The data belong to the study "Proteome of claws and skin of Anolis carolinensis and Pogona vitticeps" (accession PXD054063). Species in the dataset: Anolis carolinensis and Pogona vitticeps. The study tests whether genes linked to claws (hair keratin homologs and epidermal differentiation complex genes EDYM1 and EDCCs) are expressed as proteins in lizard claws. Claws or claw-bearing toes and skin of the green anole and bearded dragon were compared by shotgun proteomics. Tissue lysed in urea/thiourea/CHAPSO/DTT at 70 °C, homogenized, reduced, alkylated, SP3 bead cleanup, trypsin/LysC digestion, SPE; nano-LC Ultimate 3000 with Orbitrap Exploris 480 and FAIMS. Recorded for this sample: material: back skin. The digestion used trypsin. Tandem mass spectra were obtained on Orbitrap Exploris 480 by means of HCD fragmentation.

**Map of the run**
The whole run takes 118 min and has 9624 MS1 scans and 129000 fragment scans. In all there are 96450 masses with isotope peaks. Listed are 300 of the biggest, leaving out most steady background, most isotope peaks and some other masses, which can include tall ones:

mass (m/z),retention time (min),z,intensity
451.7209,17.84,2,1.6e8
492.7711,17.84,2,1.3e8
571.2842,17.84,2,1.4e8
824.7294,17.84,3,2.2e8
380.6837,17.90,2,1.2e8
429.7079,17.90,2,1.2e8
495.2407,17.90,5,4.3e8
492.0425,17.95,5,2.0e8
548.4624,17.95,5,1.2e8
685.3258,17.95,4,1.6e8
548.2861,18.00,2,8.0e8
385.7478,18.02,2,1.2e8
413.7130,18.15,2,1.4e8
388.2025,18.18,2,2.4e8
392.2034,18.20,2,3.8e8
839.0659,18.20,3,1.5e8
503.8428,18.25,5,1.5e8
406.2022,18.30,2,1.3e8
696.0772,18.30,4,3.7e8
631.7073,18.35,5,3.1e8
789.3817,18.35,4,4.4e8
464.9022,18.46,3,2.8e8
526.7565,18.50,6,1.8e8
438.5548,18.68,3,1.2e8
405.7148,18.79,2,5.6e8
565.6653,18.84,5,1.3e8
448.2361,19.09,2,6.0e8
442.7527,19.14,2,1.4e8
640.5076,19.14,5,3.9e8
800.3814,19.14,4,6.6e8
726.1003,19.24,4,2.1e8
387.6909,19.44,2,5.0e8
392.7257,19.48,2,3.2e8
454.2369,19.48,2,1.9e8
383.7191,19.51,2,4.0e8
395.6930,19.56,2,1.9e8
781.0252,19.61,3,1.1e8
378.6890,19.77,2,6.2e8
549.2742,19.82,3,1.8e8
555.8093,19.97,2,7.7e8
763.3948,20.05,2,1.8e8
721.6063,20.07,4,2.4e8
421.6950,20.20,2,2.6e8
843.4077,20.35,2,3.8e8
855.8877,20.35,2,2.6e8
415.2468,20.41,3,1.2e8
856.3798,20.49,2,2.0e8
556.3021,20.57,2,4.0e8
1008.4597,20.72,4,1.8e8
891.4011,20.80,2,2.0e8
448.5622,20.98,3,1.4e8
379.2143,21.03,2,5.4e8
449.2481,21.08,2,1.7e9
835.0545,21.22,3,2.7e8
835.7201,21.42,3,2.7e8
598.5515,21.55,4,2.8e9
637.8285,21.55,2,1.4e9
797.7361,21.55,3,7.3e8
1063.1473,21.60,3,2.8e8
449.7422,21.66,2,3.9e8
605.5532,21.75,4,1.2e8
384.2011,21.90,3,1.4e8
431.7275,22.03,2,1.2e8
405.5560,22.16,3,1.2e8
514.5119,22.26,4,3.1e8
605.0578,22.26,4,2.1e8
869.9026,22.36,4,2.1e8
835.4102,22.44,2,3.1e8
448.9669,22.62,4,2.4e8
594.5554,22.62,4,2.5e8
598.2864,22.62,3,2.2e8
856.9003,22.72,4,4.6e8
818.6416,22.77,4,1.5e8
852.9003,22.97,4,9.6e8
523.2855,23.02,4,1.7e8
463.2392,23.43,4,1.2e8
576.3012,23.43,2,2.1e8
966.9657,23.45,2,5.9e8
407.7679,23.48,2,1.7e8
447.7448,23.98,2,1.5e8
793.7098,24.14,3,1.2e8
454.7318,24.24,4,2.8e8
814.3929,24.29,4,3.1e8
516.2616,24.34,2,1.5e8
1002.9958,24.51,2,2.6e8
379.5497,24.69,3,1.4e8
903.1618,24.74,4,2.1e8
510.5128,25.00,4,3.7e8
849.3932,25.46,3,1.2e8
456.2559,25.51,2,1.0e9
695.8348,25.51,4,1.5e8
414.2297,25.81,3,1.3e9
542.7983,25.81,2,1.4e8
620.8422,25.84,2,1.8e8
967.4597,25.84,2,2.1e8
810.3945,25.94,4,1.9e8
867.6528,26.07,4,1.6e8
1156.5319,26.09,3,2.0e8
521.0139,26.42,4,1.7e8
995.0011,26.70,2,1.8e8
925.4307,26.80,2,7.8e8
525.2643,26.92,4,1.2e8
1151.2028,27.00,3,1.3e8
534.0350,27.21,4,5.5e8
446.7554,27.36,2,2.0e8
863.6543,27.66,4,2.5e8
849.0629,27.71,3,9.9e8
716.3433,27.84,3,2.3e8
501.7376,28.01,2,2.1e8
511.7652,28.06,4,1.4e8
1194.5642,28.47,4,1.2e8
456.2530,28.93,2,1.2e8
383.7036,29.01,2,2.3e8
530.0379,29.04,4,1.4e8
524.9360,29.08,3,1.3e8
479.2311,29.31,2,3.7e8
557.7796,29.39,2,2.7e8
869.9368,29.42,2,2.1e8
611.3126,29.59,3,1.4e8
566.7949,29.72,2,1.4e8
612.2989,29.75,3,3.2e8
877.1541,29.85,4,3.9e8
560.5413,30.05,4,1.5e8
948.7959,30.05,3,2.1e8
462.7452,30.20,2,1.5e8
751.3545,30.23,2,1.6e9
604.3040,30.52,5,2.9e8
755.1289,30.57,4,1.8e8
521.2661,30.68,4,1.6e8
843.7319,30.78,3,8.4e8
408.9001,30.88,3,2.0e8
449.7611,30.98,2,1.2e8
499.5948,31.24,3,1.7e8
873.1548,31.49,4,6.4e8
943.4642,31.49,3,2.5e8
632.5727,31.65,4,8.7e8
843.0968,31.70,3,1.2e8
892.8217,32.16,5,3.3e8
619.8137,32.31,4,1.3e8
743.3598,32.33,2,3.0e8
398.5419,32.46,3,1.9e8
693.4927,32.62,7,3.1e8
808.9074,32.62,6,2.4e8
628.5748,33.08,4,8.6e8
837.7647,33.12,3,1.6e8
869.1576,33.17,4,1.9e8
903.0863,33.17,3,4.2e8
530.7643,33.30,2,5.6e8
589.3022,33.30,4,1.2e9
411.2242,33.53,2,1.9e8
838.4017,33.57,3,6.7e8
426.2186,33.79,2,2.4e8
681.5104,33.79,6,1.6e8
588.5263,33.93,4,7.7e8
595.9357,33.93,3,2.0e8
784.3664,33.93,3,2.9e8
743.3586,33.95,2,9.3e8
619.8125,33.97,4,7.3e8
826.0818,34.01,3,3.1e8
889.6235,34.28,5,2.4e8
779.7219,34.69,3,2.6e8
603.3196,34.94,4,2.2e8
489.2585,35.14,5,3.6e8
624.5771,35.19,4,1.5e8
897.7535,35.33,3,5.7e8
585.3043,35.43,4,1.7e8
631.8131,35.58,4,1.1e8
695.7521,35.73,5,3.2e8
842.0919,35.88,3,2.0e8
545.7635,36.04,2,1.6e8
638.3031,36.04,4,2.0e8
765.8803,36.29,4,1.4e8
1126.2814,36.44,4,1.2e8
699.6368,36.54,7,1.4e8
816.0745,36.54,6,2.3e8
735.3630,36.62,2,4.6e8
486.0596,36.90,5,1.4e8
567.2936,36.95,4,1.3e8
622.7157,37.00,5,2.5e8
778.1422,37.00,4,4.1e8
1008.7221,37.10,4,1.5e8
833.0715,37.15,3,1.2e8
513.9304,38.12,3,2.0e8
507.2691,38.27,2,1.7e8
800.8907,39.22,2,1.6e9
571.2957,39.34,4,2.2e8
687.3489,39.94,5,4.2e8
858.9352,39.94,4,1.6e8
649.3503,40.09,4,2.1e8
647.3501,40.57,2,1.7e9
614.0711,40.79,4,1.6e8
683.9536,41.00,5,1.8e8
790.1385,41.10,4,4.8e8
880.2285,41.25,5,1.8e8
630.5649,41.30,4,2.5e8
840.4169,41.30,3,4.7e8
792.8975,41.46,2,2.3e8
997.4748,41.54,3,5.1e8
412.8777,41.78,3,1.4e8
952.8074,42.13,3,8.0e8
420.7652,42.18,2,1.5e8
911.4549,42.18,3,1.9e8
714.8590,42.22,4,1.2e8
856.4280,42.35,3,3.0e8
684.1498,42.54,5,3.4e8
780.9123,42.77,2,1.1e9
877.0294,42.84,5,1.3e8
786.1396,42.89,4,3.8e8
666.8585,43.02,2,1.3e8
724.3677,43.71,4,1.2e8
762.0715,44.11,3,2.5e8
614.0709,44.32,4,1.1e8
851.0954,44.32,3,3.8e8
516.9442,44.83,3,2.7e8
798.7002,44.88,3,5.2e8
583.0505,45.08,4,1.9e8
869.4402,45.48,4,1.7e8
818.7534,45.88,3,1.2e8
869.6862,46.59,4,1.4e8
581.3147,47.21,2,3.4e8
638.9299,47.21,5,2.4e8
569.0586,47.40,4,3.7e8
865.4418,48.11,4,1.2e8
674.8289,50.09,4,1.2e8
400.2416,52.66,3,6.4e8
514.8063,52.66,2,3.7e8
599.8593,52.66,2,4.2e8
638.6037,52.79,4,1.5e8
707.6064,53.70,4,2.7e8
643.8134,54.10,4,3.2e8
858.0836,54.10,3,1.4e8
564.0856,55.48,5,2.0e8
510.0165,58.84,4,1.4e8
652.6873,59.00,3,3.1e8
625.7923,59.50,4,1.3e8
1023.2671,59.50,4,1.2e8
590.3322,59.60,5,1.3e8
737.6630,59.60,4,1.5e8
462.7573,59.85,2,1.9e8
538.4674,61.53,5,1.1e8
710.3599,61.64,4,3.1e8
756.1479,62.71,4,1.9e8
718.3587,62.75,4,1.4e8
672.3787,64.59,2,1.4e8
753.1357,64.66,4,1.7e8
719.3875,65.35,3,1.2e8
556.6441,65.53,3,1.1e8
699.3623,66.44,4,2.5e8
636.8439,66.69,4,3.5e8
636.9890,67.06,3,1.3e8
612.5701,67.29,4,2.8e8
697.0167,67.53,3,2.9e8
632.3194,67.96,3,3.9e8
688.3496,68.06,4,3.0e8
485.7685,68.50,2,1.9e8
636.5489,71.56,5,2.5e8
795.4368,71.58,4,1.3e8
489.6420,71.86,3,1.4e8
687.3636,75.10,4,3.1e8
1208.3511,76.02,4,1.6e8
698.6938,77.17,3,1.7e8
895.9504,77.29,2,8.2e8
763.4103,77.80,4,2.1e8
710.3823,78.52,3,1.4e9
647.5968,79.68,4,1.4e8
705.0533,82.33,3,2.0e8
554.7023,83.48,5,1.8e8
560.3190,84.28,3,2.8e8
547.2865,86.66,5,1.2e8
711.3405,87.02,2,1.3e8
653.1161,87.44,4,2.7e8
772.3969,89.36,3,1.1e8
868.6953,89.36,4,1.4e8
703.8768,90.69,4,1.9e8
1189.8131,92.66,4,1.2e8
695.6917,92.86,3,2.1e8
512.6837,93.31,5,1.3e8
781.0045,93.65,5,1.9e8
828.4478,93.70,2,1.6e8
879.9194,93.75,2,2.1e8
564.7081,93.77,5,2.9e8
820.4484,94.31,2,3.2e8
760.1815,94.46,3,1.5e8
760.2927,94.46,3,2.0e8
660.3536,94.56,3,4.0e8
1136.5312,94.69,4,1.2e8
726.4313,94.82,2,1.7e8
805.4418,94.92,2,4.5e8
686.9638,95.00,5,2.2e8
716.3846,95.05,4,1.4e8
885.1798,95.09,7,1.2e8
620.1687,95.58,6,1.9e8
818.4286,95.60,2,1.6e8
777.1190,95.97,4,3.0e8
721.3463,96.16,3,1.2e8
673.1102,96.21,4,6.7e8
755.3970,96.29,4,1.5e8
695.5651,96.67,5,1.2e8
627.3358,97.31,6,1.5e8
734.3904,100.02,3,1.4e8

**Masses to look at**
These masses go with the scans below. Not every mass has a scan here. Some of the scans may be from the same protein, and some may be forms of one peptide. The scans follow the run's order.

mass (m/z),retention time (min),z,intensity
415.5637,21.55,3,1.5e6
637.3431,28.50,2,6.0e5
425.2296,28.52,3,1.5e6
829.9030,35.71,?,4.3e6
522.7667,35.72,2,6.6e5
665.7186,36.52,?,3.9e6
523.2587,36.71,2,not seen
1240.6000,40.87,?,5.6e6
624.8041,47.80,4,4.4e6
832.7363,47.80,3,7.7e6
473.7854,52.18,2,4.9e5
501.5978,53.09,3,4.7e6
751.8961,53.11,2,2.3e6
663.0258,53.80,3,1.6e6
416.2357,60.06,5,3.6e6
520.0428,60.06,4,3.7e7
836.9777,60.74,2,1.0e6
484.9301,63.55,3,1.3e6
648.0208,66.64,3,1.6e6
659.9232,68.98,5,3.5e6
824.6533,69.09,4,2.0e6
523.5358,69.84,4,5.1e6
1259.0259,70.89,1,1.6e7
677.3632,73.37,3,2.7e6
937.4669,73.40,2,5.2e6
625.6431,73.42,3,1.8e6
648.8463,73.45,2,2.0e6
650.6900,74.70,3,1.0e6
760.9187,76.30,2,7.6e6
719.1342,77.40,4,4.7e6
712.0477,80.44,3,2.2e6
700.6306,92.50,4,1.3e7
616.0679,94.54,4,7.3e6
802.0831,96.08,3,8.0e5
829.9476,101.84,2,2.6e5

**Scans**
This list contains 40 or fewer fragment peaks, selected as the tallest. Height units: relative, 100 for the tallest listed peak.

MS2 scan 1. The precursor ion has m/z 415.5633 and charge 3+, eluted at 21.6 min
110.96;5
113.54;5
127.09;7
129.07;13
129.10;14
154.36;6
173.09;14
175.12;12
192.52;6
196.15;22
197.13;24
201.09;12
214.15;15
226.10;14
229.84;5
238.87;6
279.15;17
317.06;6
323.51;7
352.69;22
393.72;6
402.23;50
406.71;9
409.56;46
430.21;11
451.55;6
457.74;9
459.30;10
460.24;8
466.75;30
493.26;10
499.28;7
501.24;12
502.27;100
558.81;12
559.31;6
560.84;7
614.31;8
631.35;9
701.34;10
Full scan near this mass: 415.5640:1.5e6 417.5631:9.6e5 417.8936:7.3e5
Suggested sequence: QLAEVSTQRGR
Probability: 99%
Interpreted peaks: 502.27 y9 2+, 402.23 y7 2+, 409.56 precursor-H2O 3+, 466.75 y8 2+, 352.69 y6 2+, 214.15 a2, 173.09 internal AE-CO, 201.09 internal AE, 175.12 y1, 558.81 y10 2+, 493.26 y9-H2O 2+, 457.74 y8-H2O 2+, 499.28 y4-NH3, 393.72 y7-NH3 2+

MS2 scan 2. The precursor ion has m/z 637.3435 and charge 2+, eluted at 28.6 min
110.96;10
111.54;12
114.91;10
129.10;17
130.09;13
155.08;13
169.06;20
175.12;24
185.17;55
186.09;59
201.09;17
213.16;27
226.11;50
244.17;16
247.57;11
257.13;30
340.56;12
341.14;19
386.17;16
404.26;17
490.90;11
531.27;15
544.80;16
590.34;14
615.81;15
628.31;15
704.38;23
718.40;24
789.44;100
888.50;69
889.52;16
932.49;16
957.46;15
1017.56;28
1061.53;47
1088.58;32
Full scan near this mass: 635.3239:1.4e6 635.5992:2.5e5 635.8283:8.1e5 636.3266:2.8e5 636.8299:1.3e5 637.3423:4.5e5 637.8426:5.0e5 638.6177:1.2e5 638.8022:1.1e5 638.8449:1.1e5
Suggested sequence: ANAEVAQWRTK
Probability: 90%
Interpreted peaks: 789.44 y6, 888.50 y7, 186.09 b2, 1088.58 y9, 257.13 b3, 1017.56 y8, 718.40 y5, 169.06 b2-NH3, 201.09 internal AE, 404.26 y3, 129.10 y1-H2O, 544.80 y9 2+, 386.17 b4, 590.34 y4, 130.09 y1-NH3

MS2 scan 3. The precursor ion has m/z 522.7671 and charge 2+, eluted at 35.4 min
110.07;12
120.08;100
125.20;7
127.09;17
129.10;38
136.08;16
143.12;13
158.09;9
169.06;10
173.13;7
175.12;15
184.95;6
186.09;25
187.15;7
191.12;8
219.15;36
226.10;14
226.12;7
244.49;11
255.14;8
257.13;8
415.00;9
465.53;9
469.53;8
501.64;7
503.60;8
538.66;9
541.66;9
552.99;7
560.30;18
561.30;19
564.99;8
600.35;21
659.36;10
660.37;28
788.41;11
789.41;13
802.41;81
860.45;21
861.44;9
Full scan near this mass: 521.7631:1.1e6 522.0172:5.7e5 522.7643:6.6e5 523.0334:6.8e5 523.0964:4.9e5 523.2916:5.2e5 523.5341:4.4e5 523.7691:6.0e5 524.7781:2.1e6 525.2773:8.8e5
Against scan 2, the neutral mass is about 229.15 Da lighter. Shared peaks include that scan's b2 and b3. Moved by the same mass: that scan's y6 to 560.30 (y4 here), y7 to 659.36 (y5 here), y8 to 788.41 (y6 here).
Suggested sequence: ANAEVAQWR
Probability: 99%
Interpreted peaks: 186.09 b2, 560.30 y4, 175.12 y1, 788.41 y6, 659.36 y5, 169.06 b2-NH3, 158.09 a2, 257.13 b3

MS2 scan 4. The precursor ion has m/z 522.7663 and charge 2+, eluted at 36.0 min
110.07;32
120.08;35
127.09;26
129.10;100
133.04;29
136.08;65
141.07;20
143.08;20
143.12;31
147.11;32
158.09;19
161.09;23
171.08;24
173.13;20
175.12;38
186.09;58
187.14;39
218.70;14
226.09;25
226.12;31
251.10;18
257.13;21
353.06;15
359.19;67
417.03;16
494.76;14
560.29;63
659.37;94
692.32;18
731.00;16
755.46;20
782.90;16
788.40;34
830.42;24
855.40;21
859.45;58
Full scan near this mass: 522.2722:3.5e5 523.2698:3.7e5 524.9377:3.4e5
Same precursor as scan 3. The peaks in common include that scan's b2, b3, y1, y4, y5 and y6.
Suggested sequence: ANAEVAQWR
Probability: 99%
Interpreted peaks: 659.37 y5, 560.29 y4, 859.45 y7, 186.09 b2, 175.12 y1, 788.40 y6, 257.13 b3, 158.09 a2

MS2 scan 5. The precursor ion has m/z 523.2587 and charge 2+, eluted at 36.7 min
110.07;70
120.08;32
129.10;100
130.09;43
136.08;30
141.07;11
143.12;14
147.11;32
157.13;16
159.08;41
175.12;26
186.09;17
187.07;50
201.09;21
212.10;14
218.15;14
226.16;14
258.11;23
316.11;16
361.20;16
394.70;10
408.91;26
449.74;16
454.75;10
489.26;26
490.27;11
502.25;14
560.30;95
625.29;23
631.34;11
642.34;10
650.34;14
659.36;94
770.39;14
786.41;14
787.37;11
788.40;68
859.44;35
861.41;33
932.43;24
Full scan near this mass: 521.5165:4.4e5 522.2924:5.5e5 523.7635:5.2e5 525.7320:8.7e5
Relative to scan 3, this peptide measures about 0.98 Da heavier. Recurring here: scan 3's y1, y4, y5 and y6. Moved by the same mass: scan 3's b2 to 187.07, b3 to 258.11.
Suggested sequence: AN[Deamidated]AEVAQWR
Probability: 98%
Interpreted peaks: 560.30 y4, 659.36 y5, 788.40 y6, 187.07 b2, 159.08 a2, 859.44 y7, 175.12 y1, 489.26 y3, 258.11 b3, 201.09 internal AE, 361.20 y2, 770.39 y6-H2O, 394.70 y6 2+, 642.34 y5-NH3

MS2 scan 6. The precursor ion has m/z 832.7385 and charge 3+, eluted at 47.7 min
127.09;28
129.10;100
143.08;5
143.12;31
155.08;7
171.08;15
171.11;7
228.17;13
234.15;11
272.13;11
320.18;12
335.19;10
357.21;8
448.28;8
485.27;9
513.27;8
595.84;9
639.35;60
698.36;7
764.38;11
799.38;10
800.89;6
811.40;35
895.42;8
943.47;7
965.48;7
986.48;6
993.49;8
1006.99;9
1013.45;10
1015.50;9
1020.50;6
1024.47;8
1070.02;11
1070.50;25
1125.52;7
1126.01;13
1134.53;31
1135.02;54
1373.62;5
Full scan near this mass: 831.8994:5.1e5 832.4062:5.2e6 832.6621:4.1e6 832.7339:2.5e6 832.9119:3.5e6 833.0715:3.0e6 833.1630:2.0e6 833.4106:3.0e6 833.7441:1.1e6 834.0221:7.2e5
Suggested sequence: VKELTERLEDEEEMNSDLTSK at M+1
Probability: 90%
Interpreted peaks: 129.10 y1-H2O, 1135.02 y19 2+ M+1, 1134.53 y19 2+, 228.17 b2, 1126.01 y19-NH3 2+, 764.38 y7, 234.15 y2, 335.19 y3, 1013.45 y17 2+, 799.38 y20 3+, 1024.47 y9, 895.42 y8, 357.21 b3, 448.28 y4, 1125.52 y19-H2O 2+, 800.89 b13 2+

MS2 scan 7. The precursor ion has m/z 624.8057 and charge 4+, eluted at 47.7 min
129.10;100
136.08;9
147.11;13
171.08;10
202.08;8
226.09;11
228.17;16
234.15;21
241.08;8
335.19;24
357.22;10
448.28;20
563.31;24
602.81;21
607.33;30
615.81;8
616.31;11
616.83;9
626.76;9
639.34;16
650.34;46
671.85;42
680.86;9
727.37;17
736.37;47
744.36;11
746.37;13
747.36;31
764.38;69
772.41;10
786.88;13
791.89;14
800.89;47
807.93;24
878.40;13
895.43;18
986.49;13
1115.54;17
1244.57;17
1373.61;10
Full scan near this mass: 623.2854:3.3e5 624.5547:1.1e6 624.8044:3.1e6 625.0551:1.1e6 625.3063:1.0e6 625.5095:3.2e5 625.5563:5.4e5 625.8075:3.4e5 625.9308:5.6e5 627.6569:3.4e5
Suggested sequence: VKELTERLEDEEEMNSDLTSK at M+1
Probability: 99%
Interpreted peaks: 129.10 y1-H2O, 764.38 y7, 736.37 b12 2+, 800.89 b13 2+, 650.34 y6, 671.85 b11 2+, 747.36 y7-NH3, 607.33 b10 2+, 563.31 y5, 335.19 y3, 234.15 y2, 448.28 y4, 895.43 y8, 727.37 b12-H2O 2+, 228.17 b2, 791.89 b13-H2O 2+, 878.40 y8-NH3, 147.11 y1, 746.37 y7-H2O, 357.22 b3, 202.08 internal NS

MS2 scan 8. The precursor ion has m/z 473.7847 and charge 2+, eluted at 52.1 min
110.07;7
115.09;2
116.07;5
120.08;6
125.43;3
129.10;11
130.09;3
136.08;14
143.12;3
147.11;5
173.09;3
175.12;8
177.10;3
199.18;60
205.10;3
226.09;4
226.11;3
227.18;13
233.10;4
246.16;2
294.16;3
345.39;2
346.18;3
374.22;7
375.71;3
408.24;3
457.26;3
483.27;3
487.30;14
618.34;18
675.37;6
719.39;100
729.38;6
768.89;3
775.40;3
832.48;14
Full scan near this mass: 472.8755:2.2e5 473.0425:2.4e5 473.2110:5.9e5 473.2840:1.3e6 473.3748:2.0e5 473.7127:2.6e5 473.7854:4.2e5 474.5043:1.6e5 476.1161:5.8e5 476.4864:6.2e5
Suggested sequence: IITMLQAR at M+1
Probability: 99%
Interpreted peaks: 719.39 y6, 199.18 a2, 618.34 y5, 487.30 y4, 832.48 y7, 227.18 b2, 175.12 y1, 374.22 y3, 233.10 internal TM, 346.18 internal ITM, 205.10 internal TM-CO, 246.16 y2

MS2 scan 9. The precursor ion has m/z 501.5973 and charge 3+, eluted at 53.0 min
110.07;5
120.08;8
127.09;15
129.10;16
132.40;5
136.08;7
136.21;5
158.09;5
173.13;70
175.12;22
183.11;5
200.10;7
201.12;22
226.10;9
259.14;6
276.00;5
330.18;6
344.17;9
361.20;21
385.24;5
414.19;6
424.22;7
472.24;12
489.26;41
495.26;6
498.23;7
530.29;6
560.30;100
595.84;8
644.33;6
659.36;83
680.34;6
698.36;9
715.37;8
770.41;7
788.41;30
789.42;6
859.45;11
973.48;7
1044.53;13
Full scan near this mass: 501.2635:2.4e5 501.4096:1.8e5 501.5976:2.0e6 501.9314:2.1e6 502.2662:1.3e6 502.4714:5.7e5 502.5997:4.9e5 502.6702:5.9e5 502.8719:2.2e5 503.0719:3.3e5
Against scan 3, this peptide measures about 458.25 Da heavier. Recurring here: that scan's y1, y4, y5 and y6. Moved by the same mass: scan 3's b2 to 644.33 (b6 here), b3 to 715.37 (b7 here).
Suggested sequence: SLSK[Carbamyl]ANAEVAQWR
Probability: 85%
Interpreted peaks: 560.30 y4, 659.36 y5, 173.13 a2, 489.26 y3, 788.41 y6, 201.12 b2, 175.12 y1, 361.20 y2, 1044.53 y9, 472.24 b9 2+, 859.45 y7, 698.36 b7-NH3, 344.17 y2-NH3, 715.37 b7, 200.10 internal AQ, 973.48 y8, 770.41 y6-H2O, 330.18 y5 2+, 414.19 b8-NH3 2+, 259.14 internal SK[Carbamyl], 530.29 b5, 644.33 b6, 183.11 b2-H2O, 158.09 y1-NH3

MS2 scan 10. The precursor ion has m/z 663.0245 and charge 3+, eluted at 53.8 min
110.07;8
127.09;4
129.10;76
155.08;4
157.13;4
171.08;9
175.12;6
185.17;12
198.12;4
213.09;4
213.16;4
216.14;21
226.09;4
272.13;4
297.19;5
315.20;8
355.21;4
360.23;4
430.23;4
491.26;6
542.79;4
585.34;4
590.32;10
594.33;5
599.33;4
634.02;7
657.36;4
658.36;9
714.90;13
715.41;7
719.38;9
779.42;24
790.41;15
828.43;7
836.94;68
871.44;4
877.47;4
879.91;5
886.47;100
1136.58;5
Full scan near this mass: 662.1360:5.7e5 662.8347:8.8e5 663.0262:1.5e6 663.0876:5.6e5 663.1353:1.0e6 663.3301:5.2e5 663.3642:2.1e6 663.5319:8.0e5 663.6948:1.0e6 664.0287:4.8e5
Suggested sequence: SKVDELQRQLAEVSTQR
Probability: 99%
Interpreted peaks: 886.47 y15 2+, 836.94 y14 2+, 779.42 y13 2+, 216.14 b2, 790.41 y7, 714.90 y12 2+, 590.32 y5, 719.38 y6, 658.36 y11 2+, 315.20 b3, 828.43 y14-NH3 2+, 634.02 y16 3+, 175.12 y1, 491.26 y4, 594.33 y10 2+, 297.19 b3-H2O, 599.33 b10 2+, 657.36 precursor-NH3 3+, 198.12 b2-H2O, 877.47 y15-H2O 2+, 542.79 b9 2+, 430.23 b4

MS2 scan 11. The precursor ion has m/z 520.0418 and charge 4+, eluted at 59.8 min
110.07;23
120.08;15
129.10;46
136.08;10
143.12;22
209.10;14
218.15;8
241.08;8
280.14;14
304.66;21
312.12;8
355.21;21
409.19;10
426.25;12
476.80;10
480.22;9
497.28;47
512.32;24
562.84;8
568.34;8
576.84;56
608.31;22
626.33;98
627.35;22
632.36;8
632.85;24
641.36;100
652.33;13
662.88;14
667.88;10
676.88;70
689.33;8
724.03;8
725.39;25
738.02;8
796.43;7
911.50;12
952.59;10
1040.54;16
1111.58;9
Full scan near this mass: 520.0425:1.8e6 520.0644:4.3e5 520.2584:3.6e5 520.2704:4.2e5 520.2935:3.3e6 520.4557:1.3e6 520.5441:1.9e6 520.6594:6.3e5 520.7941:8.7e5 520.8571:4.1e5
Suggested sequence: KLAIRLQEAEEAVEAAHAK
Probability: 99%
Interpreted peaks: 641.36 b11 2+, 626.33 y6, 676.88 b12 2+, 576.84 b10 2+, 497.28 y5, 129.10 y1-H2O, 725.39 y7, 512.32 b9 2+, 632.85 b11-NH3 2+, 110.07 H immonium, 608.31 y6-H2O, 304.66 y6-H2O 2+, 355.21 y3, 209.10 internal AH, 280.14 internal AAH, 426.25 y4, 952.59 b8, 409.19 internal EAAH, 667.88 b12-H2O 2+, 476.80 b8 2+, 632.36 b11-H2O 2+, 218.15 y2, 796.43 y8

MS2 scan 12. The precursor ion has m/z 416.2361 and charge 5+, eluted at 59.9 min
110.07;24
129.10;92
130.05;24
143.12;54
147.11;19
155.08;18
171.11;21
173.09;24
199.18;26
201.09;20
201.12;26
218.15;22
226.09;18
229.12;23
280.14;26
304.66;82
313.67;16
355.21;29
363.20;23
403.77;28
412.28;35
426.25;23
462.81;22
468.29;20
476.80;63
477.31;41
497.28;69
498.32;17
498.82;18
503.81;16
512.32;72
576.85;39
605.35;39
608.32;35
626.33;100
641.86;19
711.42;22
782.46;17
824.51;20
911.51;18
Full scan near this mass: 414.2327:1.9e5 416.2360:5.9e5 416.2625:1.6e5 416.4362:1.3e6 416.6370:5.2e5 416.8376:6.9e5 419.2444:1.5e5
Same neutral mass as scan 11, at another charge and at about the same time. Shared peaks include scan 11's b8 2+, b9 2+, b10 2+, y2, y3, y4, y5 and y6.
Suggested sequence: KLAIRLQEAEEAVEAAHAK
Probability: 99%
Interpreted peaks: 626.33 y6, 129.10 y1-H2O, 304.66 y6-H2O 2+, 512.32 b9 2+, 497.28 y5, 476.80 b8 2+, 143.12 internal AV-CO, 576.85 b10 2+, 608.32 y6-H2O, 412.28 b7 2+, 355.21 y3, 403.77 b7-NH3 2+, 280.14 internal AAH, 201.12 y2-NH3, 110.07 H immonium, 173.09 internal EA-CO, 426.25 y4, 363.20 y7 2+, 229.12 internal VE, 218.15 y2, 171.11 internal AV, 201.09 internal EA, 468.29 b8-NH3 2+, 147.11 y1, 503.81 b9-NH3 2+, 313.67 y6 2+

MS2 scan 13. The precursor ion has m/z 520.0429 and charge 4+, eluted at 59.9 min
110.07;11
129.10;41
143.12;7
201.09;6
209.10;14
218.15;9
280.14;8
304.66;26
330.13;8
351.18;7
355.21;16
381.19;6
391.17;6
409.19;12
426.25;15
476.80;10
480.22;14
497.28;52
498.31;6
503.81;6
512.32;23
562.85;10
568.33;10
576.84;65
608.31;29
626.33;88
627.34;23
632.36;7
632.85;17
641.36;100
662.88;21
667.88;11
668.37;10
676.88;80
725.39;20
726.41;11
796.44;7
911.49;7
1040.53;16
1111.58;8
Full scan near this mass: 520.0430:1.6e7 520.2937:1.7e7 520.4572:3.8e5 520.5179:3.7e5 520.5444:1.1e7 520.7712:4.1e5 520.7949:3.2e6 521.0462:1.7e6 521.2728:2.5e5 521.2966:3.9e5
The same neutral mass as scan 12, in a different charge state and at about the same time. Shared peaks include scan 12's b8 2+, b9 2+, b10 2+, y2, y3, y4, y5 and y6.
Suggested sequence: KLAIRLQEAEEAVEAAHAK
Probability: 99%
Interpreted peaks: 641.36 b11 2+, 626.33 y6, 676.88 b12 2+, 576.84 b10 2+, 497.28 y5, 129.10 y1-H2O, 608.31 y6-H2O, 304.66 y6-H2O 2+, 512.32 b9 2+, 632.85 b11-NH3 2+, 355.21 y3, 426.25 y4, 209.10 internal AH, 409.19 internal EAAH, 667.88 b12-H2O 2+, 110.07 H immonium, 476.80 b8 2+, 668.37 b12-NH3 2+, 568.33 b10-NH3 2+, 218.15 y2, 280.14 internal AAH, 330.13 internal EAE, 632.36 b11-H2O 2+, 796.44 y8, 351.18 internal AAHA, 201.09 internal EA, 503.81 b9-NH3 2+

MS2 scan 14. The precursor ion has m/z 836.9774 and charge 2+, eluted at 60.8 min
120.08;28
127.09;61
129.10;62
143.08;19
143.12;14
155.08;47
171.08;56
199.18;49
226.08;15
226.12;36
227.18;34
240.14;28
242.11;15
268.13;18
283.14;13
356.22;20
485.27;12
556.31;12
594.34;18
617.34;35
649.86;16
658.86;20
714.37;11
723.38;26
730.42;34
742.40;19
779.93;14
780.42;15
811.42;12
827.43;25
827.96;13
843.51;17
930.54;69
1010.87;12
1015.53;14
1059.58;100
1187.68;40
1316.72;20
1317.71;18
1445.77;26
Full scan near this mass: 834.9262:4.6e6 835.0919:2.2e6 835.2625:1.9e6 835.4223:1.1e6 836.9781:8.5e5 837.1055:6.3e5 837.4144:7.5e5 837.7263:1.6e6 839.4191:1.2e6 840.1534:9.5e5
Suggested sequence: LLEEKESLINQLSR at M+1
Probability: 99%
Interpreted peaks: 1059.58 y9, 930.54 y8, 199.18 a2, 1187.68 y10, 617.34 y5, 227.18 b2, 730.42 y6, 723.38 y12 2+, 1445.77 y12, 1316.72 y11, 658.86 y11 2+, 356.22 b3, 742.40 b6, 594.34 y10 2+, 843.51 y7, 649.86 y11-H2O 2+, 780.42 y13 2+ M+1, 779.93 y13 2+, 827.96 precursor-NH3 2+, 811.42 b7-H2O, 485.27 b4, 714.37 y12-H2O 2+

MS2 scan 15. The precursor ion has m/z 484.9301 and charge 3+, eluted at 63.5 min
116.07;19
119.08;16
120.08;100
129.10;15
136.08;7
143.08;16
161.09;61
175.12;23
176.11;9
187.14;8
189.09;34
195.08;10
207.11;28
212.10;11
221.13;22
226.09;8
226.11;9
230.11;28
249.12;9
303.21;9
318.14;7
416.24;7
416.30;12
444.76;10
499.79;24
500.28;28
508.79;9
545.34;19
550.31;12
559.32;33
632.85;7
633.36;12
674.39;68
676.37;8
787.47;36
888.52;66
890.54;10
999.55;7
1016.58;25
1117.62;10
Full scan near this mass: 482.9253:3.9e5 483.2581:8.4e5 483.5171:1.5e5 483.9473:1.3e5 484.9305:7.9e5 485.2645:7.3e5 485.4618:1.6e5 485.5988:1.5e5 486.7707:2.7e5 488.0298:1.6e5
Suggested sequence: TSFTQTIEELKR
Probability: 99%
Interpreted peaks: 120.08 F immonium, 674.39 y5, 888.52 y7, 161.09 a2, 787.47 y6, 189.09 b2, 559.32 y9 2+, 230.11 internal TQ, 500.28 y8-NH3 2+, 1016.58 y8, 499.79 y8-H2O 2+, 175.12 y1, 221.13 internal FT-CO, 545.34 y4, 550.31 y9-H2O 2+, 416.30 y3, 212.10 internal TQ-H2O, 444.76 y7 2+, 1117.62 y9, 508.79 y8 2+, 303.21 y2, 249.12 internal FT, 676.37 y11 2+, 999.55 y8-NH3, 632.85 y10 2+, 318.14 b3-H2O

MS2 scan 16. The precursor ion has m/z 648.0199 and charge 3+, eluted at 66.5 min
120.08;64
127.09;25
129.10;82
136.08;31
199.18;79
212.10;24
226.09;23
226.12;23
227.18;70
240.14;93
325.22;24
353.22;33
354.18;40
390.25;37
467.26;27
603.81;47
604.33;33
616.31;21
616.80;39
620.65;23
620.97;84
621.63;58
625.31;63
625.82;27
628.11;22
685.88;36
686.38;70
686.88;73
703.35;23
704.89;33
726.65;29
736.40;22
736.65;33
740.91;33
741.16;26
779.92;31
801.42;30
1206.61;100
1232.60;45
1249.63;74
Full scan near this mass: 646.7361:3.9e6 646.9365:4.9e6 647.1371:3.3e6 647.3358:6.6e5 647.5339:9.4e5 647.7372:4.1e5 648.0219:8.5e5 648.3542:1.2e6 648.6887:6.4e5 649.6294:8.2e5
Suggested sequence: ILNPAAIPDDK[Carbamyl]FVDSRK
Probability: 35%
Interpreted peaks: 240.14 internal PAA, 129.10 y1-H2O, 199.18 a2, 1249.63 y10, 227.18 b2, 120.08 F immonium, 625.31 y10 2+, 1232.60 y10-NH3, 354.18 internal NPAA, 616.80 y10-NH3 2+, 390.25 y3, 353.22 internal PAAI, 801.42 y14 2+, 616.31 y10-H2O 2+

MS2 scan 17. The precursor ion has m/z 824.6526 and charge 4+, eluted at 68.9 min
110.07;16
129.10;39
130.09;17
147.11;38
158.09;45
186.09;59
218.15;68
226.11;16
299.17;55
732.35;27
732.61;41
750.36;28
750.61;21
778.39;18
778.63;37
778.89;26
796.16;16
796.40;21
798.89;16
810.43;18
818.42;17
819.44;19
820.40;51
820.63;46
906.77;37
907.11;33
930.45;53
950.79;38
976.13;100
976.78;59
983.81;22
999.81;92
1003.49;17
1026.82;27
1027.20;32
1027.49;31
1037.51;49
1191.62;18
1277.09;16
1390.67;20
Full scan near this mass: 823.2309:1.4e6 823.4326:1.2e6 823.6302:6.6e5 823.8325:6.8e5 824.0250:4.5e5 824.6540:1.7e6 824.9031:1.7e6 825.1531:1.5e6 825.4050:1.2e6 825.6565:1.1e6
Suggested sequence: NALAHALQASRHDC[Carbamidomethyl]DLLREQYEEEVEAK
Probability: 90%
Interpreted peaks: 976.13 y24 3+, 999.81 y25 3+, 218.15 y2, 186.09 b2, 299.17 b3, 930.45 y23 3+, 820.40 precursor-NH3 4+, 1037.51 y26 3+, 158.09 a2, 129.10 y1-H2O, 950.79 b24 3+, 147.11 y1, 906.77 y22 3+, 778.63 y26 4+ M+1, 1026.82 b26 3+, 778.89 y26 4+ M+2, 983.81 b25 3+, 778.39 y26 4+, 130.09 y1-NH3, 818.42 y13 2+, 110.07 H immonium

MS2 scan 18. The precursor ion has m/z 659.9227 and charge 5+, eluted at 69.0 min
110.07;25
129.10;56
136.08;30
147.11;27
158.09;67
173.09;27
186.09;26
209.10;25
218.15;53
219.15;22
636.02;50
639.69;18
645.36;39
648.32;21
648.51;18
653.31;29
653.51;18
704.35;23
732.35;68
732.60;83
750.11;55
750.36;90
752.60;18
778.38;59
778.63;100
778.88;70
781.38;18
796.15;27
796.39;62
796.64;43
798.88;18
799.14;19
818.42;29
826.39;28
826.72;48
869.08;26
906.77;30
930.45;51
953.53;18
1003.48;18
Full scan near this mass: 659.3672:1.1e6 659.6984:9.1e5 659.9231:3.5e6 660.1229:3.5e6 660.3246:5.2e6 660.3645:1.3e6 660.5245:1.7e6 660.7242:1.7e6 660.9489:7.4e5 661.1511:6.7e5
Same neutral mass as scan 17, at another charge and at about the same time. Recurring here: that scan's b2, y1, y2, y13 2+, y22 3+ and y23 3+.
Suggested sequence: NALAHALQASRHDC[Carbamidomethyl]DLLREQYEEEVEAK
Probability: 90%
Interpreted peaks: 158.09 a2, 129.10 y1-H2O, 218.15 y2, 930.45 y23 3+, 826.72 y20 3+ M+1, 906.77 y22 3+, 136.08 Y immonium, 818.42 y13 2+, 826.39 y20 3+, 147.11 y1, 186.09 b2, 869.08 y21 3+, 110.07 H immonium, 704.35 y6

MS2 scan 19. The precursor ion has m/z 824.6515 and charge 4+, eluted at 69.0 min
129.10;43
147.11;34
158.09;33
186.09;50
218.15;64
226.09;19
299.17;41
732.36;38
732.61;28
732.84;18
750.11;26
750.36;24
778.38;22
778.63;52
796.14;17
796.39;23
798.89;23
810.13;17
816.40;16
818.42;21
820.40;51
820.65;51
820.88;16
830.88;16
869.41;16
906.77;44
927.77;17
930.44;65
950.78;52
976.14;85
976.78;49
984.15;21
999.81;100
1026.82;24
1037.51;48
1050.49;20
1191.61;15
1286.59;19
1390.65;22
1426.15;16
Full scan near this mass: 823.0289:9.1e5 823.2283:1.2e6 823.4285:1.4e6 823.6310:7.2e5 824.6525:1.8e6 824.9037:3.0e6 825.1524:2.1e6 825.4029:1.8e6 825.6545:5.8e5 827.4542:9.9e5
Same neutral mass as scan 18, at another charge and at about the same time. Shared peaks include that scan's b2, y1, y2, y13 2+, y22 3+ and y23 3+.
Suggested sequence: NALAHALQASRHDC[Carbamidomethyl]DLLREQYEEEVEAK
Probability: 90%
Interpreted peaks: 999.81 y25 3+, 976.14 y24 3+, 930.44 y23 3+, 218.15 y2, 778.63 y26 4+ M+1, 950.78 b24 3+, 820.40 precursor-NH3 4+, 820.65 precursor-NH3 4+ M+1, 186.09 b2, 1037.51 y26 3+, 906.77 y22 3+, 129.10 y1-H2O, 299.17 b3, 147.11 y1, 158.09 a2, 750.11 y25 4+, 1026.82 b26 3+, 750.36 y25 4+ M+1, 778.38 y26 4+, 818.42 y13 2+, 1050.49 b27 3+

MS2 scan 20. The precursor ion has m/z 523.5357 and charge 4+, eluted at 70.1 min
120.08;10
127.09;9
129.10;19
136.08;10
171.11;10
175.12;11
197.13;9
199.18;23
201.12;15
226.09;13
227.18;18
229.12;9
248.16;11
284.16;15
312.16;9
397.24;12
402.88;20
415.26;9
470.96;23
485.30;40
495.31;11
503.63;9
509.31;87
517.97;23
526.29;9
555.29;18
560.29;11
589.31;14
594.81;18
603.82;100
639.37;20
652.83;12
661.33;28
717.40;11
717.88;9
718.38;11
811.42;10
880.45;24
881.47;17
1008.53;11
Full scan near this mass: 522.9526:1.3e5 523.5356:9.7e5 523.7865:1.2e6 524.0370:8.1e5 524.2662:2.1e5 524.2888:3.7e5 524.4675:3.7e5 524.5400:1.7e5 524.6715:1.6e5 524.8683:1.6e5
Suggested sequence: LLTSLELDPTQYKFGHTK
Probability: 99%
Interpreted peaks: 603.82 y10 2+, 661.33 y11 2+, 199.18 a2, 402.88 y10 3+, 639.37 b6-H2O, 129.10 y1-H2O, 594.81 y10-H2O 2+, 227.18 b2, 555.29 y9 2+, 201.12 internal SL, 589.31 y5, 397.24 b4-H2O, 1008.53 y8, 717.40 y6, 248.16 y2, 718.38 y12 2+ M+1, 136.08 Y immonium, 120.08 F immonium, 229.12 internal LD, 415.26 b4, 717.88 y12 2+

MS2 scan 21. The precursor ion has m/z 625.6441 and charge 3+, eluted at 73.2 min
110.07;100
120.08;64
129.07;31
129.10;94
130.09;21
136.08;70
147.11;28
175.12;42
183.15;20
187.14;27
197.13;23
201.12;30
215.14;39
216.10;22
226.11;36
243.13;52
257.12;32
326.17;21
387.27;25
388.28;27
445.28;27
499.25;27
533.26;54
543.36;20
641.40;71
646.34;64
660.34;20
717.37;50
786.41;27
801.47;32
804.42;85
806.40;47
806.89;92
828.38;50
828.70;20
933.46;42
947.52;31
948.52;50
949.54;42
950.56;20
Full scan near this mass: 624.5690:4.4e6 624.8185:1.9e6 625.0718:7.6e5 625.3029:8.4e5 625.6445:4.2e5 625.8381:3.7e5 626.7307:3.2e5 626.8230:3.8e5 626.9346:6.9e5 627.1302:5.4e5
Suggested sequence: LEQQVDDLESALEQEK at M+1
Probability: 99%
Interpreted peaks: 129.10 y1-H2O, 804.42 y7, 646.34 y5, 533.26 y4, 243.13 b2, 828.38 b7, 717.37 y6, 933.46 y8, 215.14 a2, 147.11 y1, 499.25 b4, 786.41 y7-H2O, 130.09 y1-NH3

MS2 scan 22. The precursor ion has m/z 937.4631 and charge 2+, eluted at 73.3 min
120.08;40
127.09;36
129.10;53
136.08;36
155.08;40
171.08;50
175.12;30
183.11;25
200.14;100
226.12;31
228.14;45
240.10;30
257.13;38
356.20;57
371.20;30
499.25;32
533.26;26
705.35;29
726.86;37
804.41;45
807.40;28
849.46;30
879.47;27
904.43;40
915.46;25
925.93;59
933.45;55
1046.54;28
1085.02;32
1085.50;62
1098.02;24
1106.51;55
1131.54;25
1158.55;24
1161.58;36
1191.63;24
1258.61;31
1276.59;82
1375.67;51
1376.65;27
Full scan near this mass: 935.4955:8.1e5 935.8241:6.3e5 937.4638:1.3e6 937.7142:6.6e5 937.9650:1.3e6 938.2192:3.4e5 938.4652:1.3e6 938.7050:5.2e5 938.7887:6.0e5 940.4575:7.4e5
Suggested sequence: LEQQVDDLESALEQEK
Probability: 99%
Interpreted peaks: 1276.59 y11, 356.20 internal QQV, 933.45 y8, 129.10 y1-H2O, 1375.67 y12, 804.41 y7, 1161.58 y10, 499.25 b4, 371.20 b3, 1046.54 y9, 533.26 y4

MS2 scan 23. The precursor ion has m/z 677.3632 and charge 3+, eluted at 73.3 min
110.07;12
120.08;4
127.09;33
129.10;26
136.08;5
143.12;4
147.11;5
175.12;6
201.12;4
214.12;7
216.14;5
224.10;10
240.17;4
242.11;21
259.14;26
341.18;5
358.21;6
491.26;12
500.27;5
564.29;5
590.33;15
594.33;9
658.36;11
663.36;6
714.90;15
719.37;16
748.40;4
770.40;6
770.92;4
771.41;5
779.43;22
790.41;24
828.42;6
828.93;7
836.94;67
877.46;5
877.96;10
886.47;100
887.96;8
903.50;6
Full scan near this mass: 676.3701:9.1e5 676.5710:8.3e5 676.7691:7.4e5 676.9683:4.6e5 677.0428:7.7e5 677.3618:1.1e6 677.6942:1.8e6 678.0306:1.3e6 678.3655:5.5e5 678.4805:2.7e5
Against scan 10, this peptide measures about 43.02 Da heavier. Shared peaks include scan 10's y6, y7, y10 2+, y11 2+, y12 2+, y13 2+, y14 2+ and y15 2+. Moved by the same mass, divided by the ion's charge: that scan's b9 2+ to 564.29.
Suggested sequence: SK[Carbamyl]VDELQRQLAEVSTQR
Probability: 70%
Could also be: [Carbamyl]-SKVDELQRQLAEVSTQR [15%]
Interpreted peaks for the first candidate: 886.47 y15 2+, 836.94 y14 2+, 259.14 b2, 790.41 y7, 779.43 y13 2+, 242.11 b2-NH3, 719.37 y6, 590.33 y5, 714.90 y12 2+, 491.26 y4, 658.36 y11 2+, 877.96 y15-NH3 2+, 594.33 y10 2+, 828.93 y14-NH3 2+ M+1, 828.42 y14-NH3 2+, 358.21 b3, 903.50 y8, 175.12 y1, 564.29 b9 2+, 771.41 y13-NH3 2+ M+1, 877.46 y15-H2O 2+, 500.27 b8 2+, 341.18 b3-NH3, 770.92 y13-NH3 2+

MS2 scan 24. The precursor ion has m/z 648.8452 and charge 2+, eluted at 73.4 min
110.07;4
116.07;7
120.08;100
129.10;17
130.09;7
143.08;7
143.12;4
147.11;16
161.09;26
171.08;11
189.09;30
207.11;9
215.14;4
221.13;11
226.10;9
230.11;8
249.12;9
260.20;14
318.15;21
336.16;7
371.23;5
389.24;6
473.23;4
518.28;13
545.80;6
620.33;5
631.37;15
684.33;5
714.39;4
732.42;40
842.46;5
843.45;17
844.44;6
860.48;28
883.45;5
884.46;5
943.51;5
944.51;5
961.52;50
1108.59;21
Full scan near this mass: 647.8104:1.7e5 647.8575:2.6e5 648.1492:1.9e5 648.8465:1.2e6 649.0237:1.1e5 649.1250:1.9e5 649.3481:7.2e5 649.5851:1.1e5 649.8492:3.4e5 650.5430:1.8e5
Compared with scan 15, the neutral mass is about 156.09 Da lighter. Recurring here: scan 15's b2. Shifted by that mass: scan 15's y5 to 518.28 (y4 here), y6 to 631.37 (y5 here), y7 to 732.42 (y6 here), y8 to 860.48 (y7 here), y9 to 961.52 (y8 here).
Suggested sequence: TSFTQTIEELK
Probability: 90%
Interpreted peaks: 120.08 F immonium, 961.52 y8, 732.42 y6, 189.09 b2, 860.48 y7, 161.09 a2, 1108.59 y9, 318.15 b3-H2O, 843.45 y7-NH3, 129.10 y1-H2O, 147.11 y1, 631.37 y5, 260.20 y2, 518.28 y4, 221.13 internal FT-CO, 171.08 b2-H2O, 249.12 internal FT, 230.11 internal TQ, 336.16 b3, 130.09 y1-NH3, 389.24 y3, 545.80 y9-H2O 2+, 944.51 y8-NH3, 371.23 y3-H2O, 842.46 y7-H2O, 943.51 y8-H2O, 473.23 internal TIEE, 215.14 internal TI

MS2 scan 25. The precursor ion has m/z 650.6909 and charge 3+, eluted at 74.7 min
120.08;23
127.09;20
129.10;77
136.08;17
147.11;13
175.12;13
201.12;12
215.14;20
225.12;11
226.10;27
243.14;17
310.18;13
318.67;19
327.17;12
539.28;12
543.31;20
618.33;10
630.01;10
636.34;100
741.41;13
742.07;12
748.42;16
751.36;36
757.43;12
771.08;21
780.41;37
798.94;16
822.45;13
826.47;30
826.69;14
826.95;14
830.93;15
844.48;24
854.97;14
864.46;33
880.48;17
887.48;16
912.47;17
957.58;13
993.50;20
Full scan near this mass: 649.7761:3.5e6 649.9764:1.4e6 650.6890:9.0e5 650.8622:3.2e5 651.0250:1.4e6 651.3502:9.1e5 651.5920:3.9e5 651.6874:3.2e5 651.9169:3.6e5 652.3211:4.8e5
Suggested sequence: ATEKLLTSLELDPTQYK
Probability: 99%
Interpreted peaks: 636.34 y5, 129.10 y1-H2O, 751.36 y6, 864.46 y7, 826.47 b8-H2O, 844.48 b8, 993.50 y8, 215.14 internal LT, 543.31 b5, 318.67 y5 2+, 243.14 internal LE, 880.48 y15-H2O 2+, 136.08 Y immonium, 310.18 y2, 147.11 y1, 957.58 b9, 201.12 internal SL, 327.17 internal PTQ, 539.28 y4, 225.12 internal LE-H2O, 618.33 y5-H2O

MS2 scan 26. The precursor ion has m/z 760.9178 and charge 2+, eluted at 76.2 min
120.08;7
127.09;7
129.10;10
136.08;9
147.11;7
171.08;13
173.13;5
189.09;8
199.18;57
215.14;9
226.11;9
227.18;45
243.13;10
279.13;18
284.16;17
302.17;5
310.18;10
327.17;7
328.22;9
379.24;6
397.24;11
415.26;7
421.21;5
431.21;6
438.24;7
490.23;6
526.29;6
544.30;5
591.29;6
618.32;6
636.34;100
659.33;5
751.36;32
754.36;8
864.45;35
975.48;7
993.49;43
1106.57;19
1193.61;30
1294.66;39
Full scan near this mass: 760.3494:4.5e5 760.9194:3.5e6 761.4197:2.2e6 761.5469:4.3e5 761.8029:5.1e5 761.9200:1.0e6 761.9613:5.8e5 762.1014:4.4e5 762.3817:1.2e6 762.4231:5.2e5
Against scan 25, the neutral mass is about 429.23 Da lighter. Shared peaks include that scan's y1, y2, y5, y6, y7 and y8. Shifted by that mass: scan 25's b8 to 415.26 (b4 here).
Suggested sequence: LLTSLELDPTQYK
Probability: 99%
Interpreted peaks: 636.34 y5, 199.18 a2, 227.18 b2, 993.49 y8, 1294.66 y11, 864.45 y7, 751.36 y6, 1193.61 y10, 1106.57 y9, 284.16 internal LTS-H2O, 171.08 internal TS-H2O, 397.24 b4-H2O, 243.13 internal LE, 310.18 y2, 129.10 y1-H2O, 136.08 Y immonium, 215.14 internal LT, 328.22 b3, 189.09 internal TS, 327.17 internal PTQ, 147.11 y1, 975.48 y8-H2O, 438.24 y3, 415.26 b4, 618.32 y5-H2O, 431.21 internal TSLE, 490.23 internal PTQY, 302.17 internal LTS, 421.21 y3-NH3

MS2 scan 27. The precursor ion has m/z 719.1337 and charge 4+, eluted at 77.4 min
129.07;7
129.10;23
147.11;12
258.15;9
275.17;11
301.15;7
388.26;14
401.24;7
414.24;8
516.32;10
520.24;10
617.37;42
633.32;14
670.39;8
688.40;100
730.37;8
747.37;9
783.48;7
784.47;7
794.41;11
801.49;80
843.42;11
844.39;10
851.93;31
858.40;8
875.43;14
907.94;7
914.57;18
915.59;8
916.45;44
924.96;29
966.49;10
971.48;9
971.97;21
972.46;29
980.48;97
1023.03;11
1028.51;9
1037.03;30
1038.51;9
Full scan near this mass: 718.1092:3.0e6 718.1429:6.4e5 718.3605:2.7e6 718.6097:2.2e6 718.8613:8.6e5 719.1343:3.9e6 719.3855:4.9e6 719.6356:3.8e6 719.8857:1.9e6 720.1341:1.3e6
Suggested sequence: KDFEINQLNSRIEDEQILATQLQK
Probability: 99%
Interpreted peaks: 688.40 y6, 980.48 b16 2+, 801.49 y7, 916.45 b15 2+, 617.37 y5, 851.93 b14 2+, 129.10 y1-H2O, 971.97 b16-NH3 2+, 914.57 y8, 875.43 b7, 633.32 b5, 388.26 y3, 147.11 y1, 794.41 b13 2+, 843.42 b14-NH3 2+, 275.17 y2, 520.24 b4, 516.32 y4, 971.48 b8-NH3, 747.37 b6, 1028.51 b17-NH3 2+, 258.15 y2-NH3, 414.24 internal LATQ, 858.40 b7-NH3, 670.39 y6-H2O, 783.48 y7-H2O, 301.15 internal ATQ, 401.24 y7 2+, 907.94 b15-NH3 2+

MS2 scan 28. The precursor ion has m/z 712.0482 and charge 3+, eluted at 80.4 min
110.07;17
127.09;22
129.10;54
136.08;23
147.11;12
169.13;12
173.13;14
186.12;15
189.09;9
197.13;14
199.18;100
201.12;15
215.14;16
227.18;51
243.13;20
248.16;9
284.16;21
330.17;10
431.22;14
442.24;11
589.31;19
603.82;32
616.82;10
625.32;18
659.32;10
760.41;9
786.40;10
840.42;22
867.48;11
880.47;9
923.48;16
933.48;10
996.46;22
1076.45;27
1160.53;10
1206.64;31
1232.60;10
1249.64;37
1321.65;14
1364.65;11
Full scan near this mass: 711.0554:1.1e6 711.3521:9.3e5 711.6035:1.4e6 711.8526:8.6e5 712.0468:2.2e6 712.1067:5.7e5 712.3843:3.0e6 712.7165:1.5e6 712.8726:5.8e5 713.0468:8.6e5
Compared with scan 20, this peptide measures about 43.01 Da heavier. Shared peaks include scan 20's b2, y2 and y5. Shifted by that mass, divided by the ion's charge: that scan's y6 to 760.41, y10 2+ to 625.32.
Suggested sequence: LLTSLELDPTQYK[Carbamyl]FGHTK
Probability: 90%
Interpreted peaks: 199.18 a2, 129.10 y1-H2O, 227.18 b2, 1249.64 y10, 136.08 Y immonium, 243.13 internal LE, 589.31 y5, 625.32 y10 2+, 110.07 H immonium, 215.14 internal LT, 923.48 y7, 201.12 internal SL, 431.22 internal TSLE, 197.13 internal LT-H2O, 173.13 internal SL-CO, 147.11 y1, 442.24 y4, 867.48 b8-H2O, 1364.65 y11, 1232.60 y10-NH3, 330.17 internal SLE, 616.82 y10-NH3 2+, 189.09 internal TS, 760.41 y6, 248.16 y2

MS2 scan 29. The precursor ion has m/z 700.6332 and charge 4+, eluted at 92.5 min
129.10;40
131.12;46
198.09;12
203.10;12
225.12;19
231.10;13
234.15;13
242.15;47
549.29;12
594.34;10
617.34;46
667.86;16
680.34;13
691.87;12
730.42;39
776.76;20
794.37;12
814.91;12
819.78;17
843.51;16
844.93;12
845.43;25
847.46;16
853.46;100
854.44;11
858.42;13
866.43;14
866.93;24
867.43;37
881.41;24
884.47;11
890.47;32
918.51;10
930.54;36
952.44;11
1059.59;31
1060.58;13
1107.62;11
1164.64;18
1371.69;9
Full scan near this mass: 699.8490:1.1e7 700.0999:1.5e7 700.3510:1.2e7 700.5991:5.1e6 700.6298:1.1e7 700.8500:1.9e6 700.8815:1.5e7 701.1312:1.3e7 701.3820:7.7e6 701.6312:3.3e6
Suggested sequence: LQTENGELSRLLEEKESLINQLSR
Probability: 90%
Interpreted peaks: 853.46 y22 3+, 242.15 b2, 617.34 y5, 730.42 y6, 867.43 b8-H2O, 930.54 y8, 1059.59 y9, 776.76 y20 3+, 225.12 b2-NH3, 1164.64 y20 2+, 819.78 y21 3+, 843.51 y7, 231.10 internal TE, 203.10 internal TE-CO, 1107.62 y19 2+, 594.34 y10 2+

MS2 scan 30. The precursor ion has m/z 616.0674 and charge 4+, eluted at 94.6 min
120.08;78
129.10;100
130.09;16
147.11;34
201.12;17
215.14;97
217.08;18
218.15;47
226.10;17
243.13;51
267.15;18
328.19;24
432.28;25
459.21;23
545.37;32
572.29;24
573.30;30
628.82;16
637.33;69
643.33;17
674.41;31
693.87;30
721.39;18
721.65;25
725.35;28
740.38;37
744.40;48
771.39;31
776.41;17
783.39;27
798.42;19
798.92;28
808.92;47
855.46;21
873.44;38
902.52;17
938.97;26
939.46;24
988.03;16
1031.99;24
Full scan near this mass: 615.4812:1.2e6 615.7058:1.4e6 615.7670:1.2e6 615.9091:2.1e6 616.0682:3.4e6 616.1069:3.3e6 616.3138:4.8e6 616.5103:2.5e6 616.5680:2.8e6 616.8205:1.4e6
Suggested sequence: LEDEC[Carbamidomethyl]AELKKDIDDLEITLAK
Probability: 90%
Interpreted peaks: 129.10 y1-H2O, 215.14 a2, 243.13 b2, 218.15 y2, 740.38 y19 3+, 147.11 y1, 545.37 y5, 674.41 y6, 783.39 y20 3+, 432.28 y4, 902.52 y8, 201.12 y2-NH3, 130.09 y1-NH3, 988.03 y17 2+
Likely interfering peptide: LETDIAQIQGEMEETIQEARNAEEKAK/5 at m/z 615.71, with 459.21 b4, 572.29 b5, 643.33 b6, 771.39 b7

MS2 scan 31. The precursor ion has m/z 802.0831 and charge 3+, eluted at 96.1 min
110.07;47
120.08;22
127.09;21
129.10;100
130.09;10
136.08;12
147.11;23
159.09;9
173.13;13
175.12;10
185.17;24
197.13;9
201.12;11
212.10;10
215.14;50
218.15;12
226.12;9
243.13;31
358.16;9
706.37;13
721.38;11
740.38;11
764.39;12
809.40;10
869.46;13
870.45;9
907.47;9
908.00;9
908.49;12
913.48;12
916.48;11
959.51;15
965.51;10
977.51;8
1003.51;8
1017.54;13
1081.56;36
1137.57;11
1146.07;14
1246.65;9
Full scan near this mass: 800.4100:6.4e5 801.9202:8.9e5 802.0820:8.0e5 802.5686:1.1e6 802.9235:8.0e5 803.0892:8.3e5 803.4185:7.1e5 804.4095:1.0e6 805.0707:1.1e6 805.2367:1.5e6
Compared with scan 30, the neutral mass is about 57.01 Da lighter. The peaks in common include scan 30's b2, y1 and y2. Shifted by that mass, divided by the ion's charge: scan 30's y17 2+ to 959.51.
Suggested sequence: LEDECAELKKDIDDLEITLAK
Probability: 90%
Interpreted peaks: 129.10 y1-H2O, 215.14 a2, 1081.56 y19 2+, 243.13 b2, 147.11 y1, 959.51 y17 2+, 1146.07 y20 2+, 1017.54 y9, 218.15 y2, 1137.57 y20-NH3 2+, 201.12 y2-NH3, 130.09 y1-NH3, 358.16 b3, 908.00 y16 2+

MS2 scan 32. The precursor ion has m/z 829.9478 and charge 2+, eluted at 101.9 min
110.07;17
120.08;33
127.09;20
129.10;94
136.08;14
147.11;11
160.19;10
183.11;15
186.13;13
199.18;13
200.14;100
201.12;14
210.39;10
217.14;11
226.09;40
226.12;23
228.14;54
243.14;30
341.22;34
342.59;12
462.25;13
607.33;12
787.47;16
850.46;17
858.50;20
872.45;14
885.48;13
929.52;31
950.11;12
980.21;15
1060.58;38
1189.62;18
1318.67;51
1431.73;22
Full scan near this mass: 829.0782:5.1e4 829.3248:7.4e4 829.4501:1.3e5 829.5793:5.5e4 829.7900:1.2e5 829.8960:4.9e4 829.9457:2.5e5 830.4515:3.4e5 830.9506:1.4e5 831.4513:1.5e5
Suggested sequence: NLIEEMAALDEVIAK
Probability: 90%
Interpreted peaks: 200.14 a2, 129.10 y1-H2O, 228.14 b2, 1318.67 y12, 1060.58 y10, 341.22 b3, 929.52 y9, 243.14 internal IE, 1431.73 y13, 858.50 y8, 1189.62 y11, 787.47 y7, 201.12 y2-NH3, 147.11 y1

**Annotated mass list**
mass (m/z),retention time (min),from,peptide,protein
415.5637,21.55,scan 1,QLAEVSTQRGR,MYH7B
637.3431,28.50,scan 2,ANAEVAQWRTK,MYH7B
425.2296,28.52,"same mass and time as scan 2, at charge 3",ANAEVAQWRTK,MYH7B
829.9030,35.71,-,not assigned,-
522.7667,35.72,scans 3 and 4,ANAEVAQWR,MYH7B
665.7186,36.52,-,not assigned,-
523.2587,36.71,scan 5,AN[Deamidated]AEVAQWR,MYH7B
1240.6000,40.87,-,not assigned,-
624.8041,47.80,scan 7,VKELTERLEDEEEMNSDLTSK at M+1,MYH7B
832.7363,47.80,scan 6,VKELTERLEDEEEMNSDLTSK at M+1,MYH7B
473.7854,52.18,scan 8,IITMLQAR at M+1,MYH7B
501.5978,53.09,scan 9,SLSK[Carbamyl]ANAEVAQWR,MYH7B
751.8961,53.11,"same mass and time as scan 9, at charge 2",SLSK[Carbamyl]ANAEVAQWR,MYH7B
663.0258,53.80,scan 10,SKVDELQRQLAEVSTQR,MYH7B
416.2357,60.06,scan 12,KLAIRLQEAEEAVEAAHAK,MYH7B
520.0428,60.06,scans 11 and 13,KLAIRLQEAEEAVEAAHAK,MYH7B
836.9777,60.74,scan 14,LLEEKESLINQLSR at M+1,MYH7B
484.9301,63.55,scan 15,TSFTQTIEELKR,MYH7B
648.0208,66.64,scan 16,ILNPAAIPDDK[Carbamyl]FVDSRK (only a guess),"MYH7B, if the peptide is right"
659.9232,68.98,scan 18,NALAHALQASRHDC[Carbamidomethyl]DLLREQYEEEVEAK,MYH7B
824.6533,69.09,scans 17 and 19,NALAHALQASRHDC[Carbamidomethyl]DLLREQYEEEVEAK,MYH7B
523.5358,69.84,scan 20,LLTSLELDPTQYKFGHTK,MYH7B
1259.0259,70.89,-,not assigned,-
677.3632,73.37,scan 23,SK[Carbamyl]VDELQRQLAEVSTQR (site uncertain),MYH7B
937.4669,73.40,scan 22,LEQQVDDLESALEQEK,MYH7B
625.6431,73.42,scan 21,LEQQVDDLESALEQEK at M+1,MYH7B
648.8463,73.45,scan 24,TSFTQTIEELK,MYH7B
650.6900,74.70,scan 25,ATEKLLTSLELDPTQYK,MYH7B
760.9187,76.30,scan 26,LLTSLELDPTQYK,MYH7B
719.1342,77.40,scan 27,KDFEINQLNSRIEDEQILATQLQK,MYH7B
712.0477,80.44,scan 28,LLTSLELDPTQYK[Carbamyl]FGHTK,MYH7B
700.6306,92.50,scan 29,LQTENGELSRLLEEKESLINQLSR,MYH7B
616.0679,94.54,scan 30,LEDEC[Carbamidomethyl]AELKKDIDDLEITLAK,MYH7B
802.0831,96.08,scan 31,LEDECAELKKDIDDLEITLAK,MYH7B
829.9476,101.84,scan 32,NLIEEMAALDEVIAK,MYH7B

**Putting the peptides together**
- Scans 1, 2, 3, 4, 5, 6, 7, 8, 9, 10, 11, 12, 13, 14, 15, 17, 18, 19, 20, 21, 22, 23, 24, 25, 26, 27, 28, 29, 30, 31 and 32: 20 peptides of LOW QUALITY PROTEIN: myosin-7B (MYH7B, A0ABM5G4M9). These scans cover residues 805-826, 848-855, 983-1003, 1007-1027, 1041-1055, 1091-1106, 1147-1170, 1274-1316, 1319-1330, 1340-1367, 1373-1387 and 1405-1423 of its 1947 residues. Scan 16 may belong here too.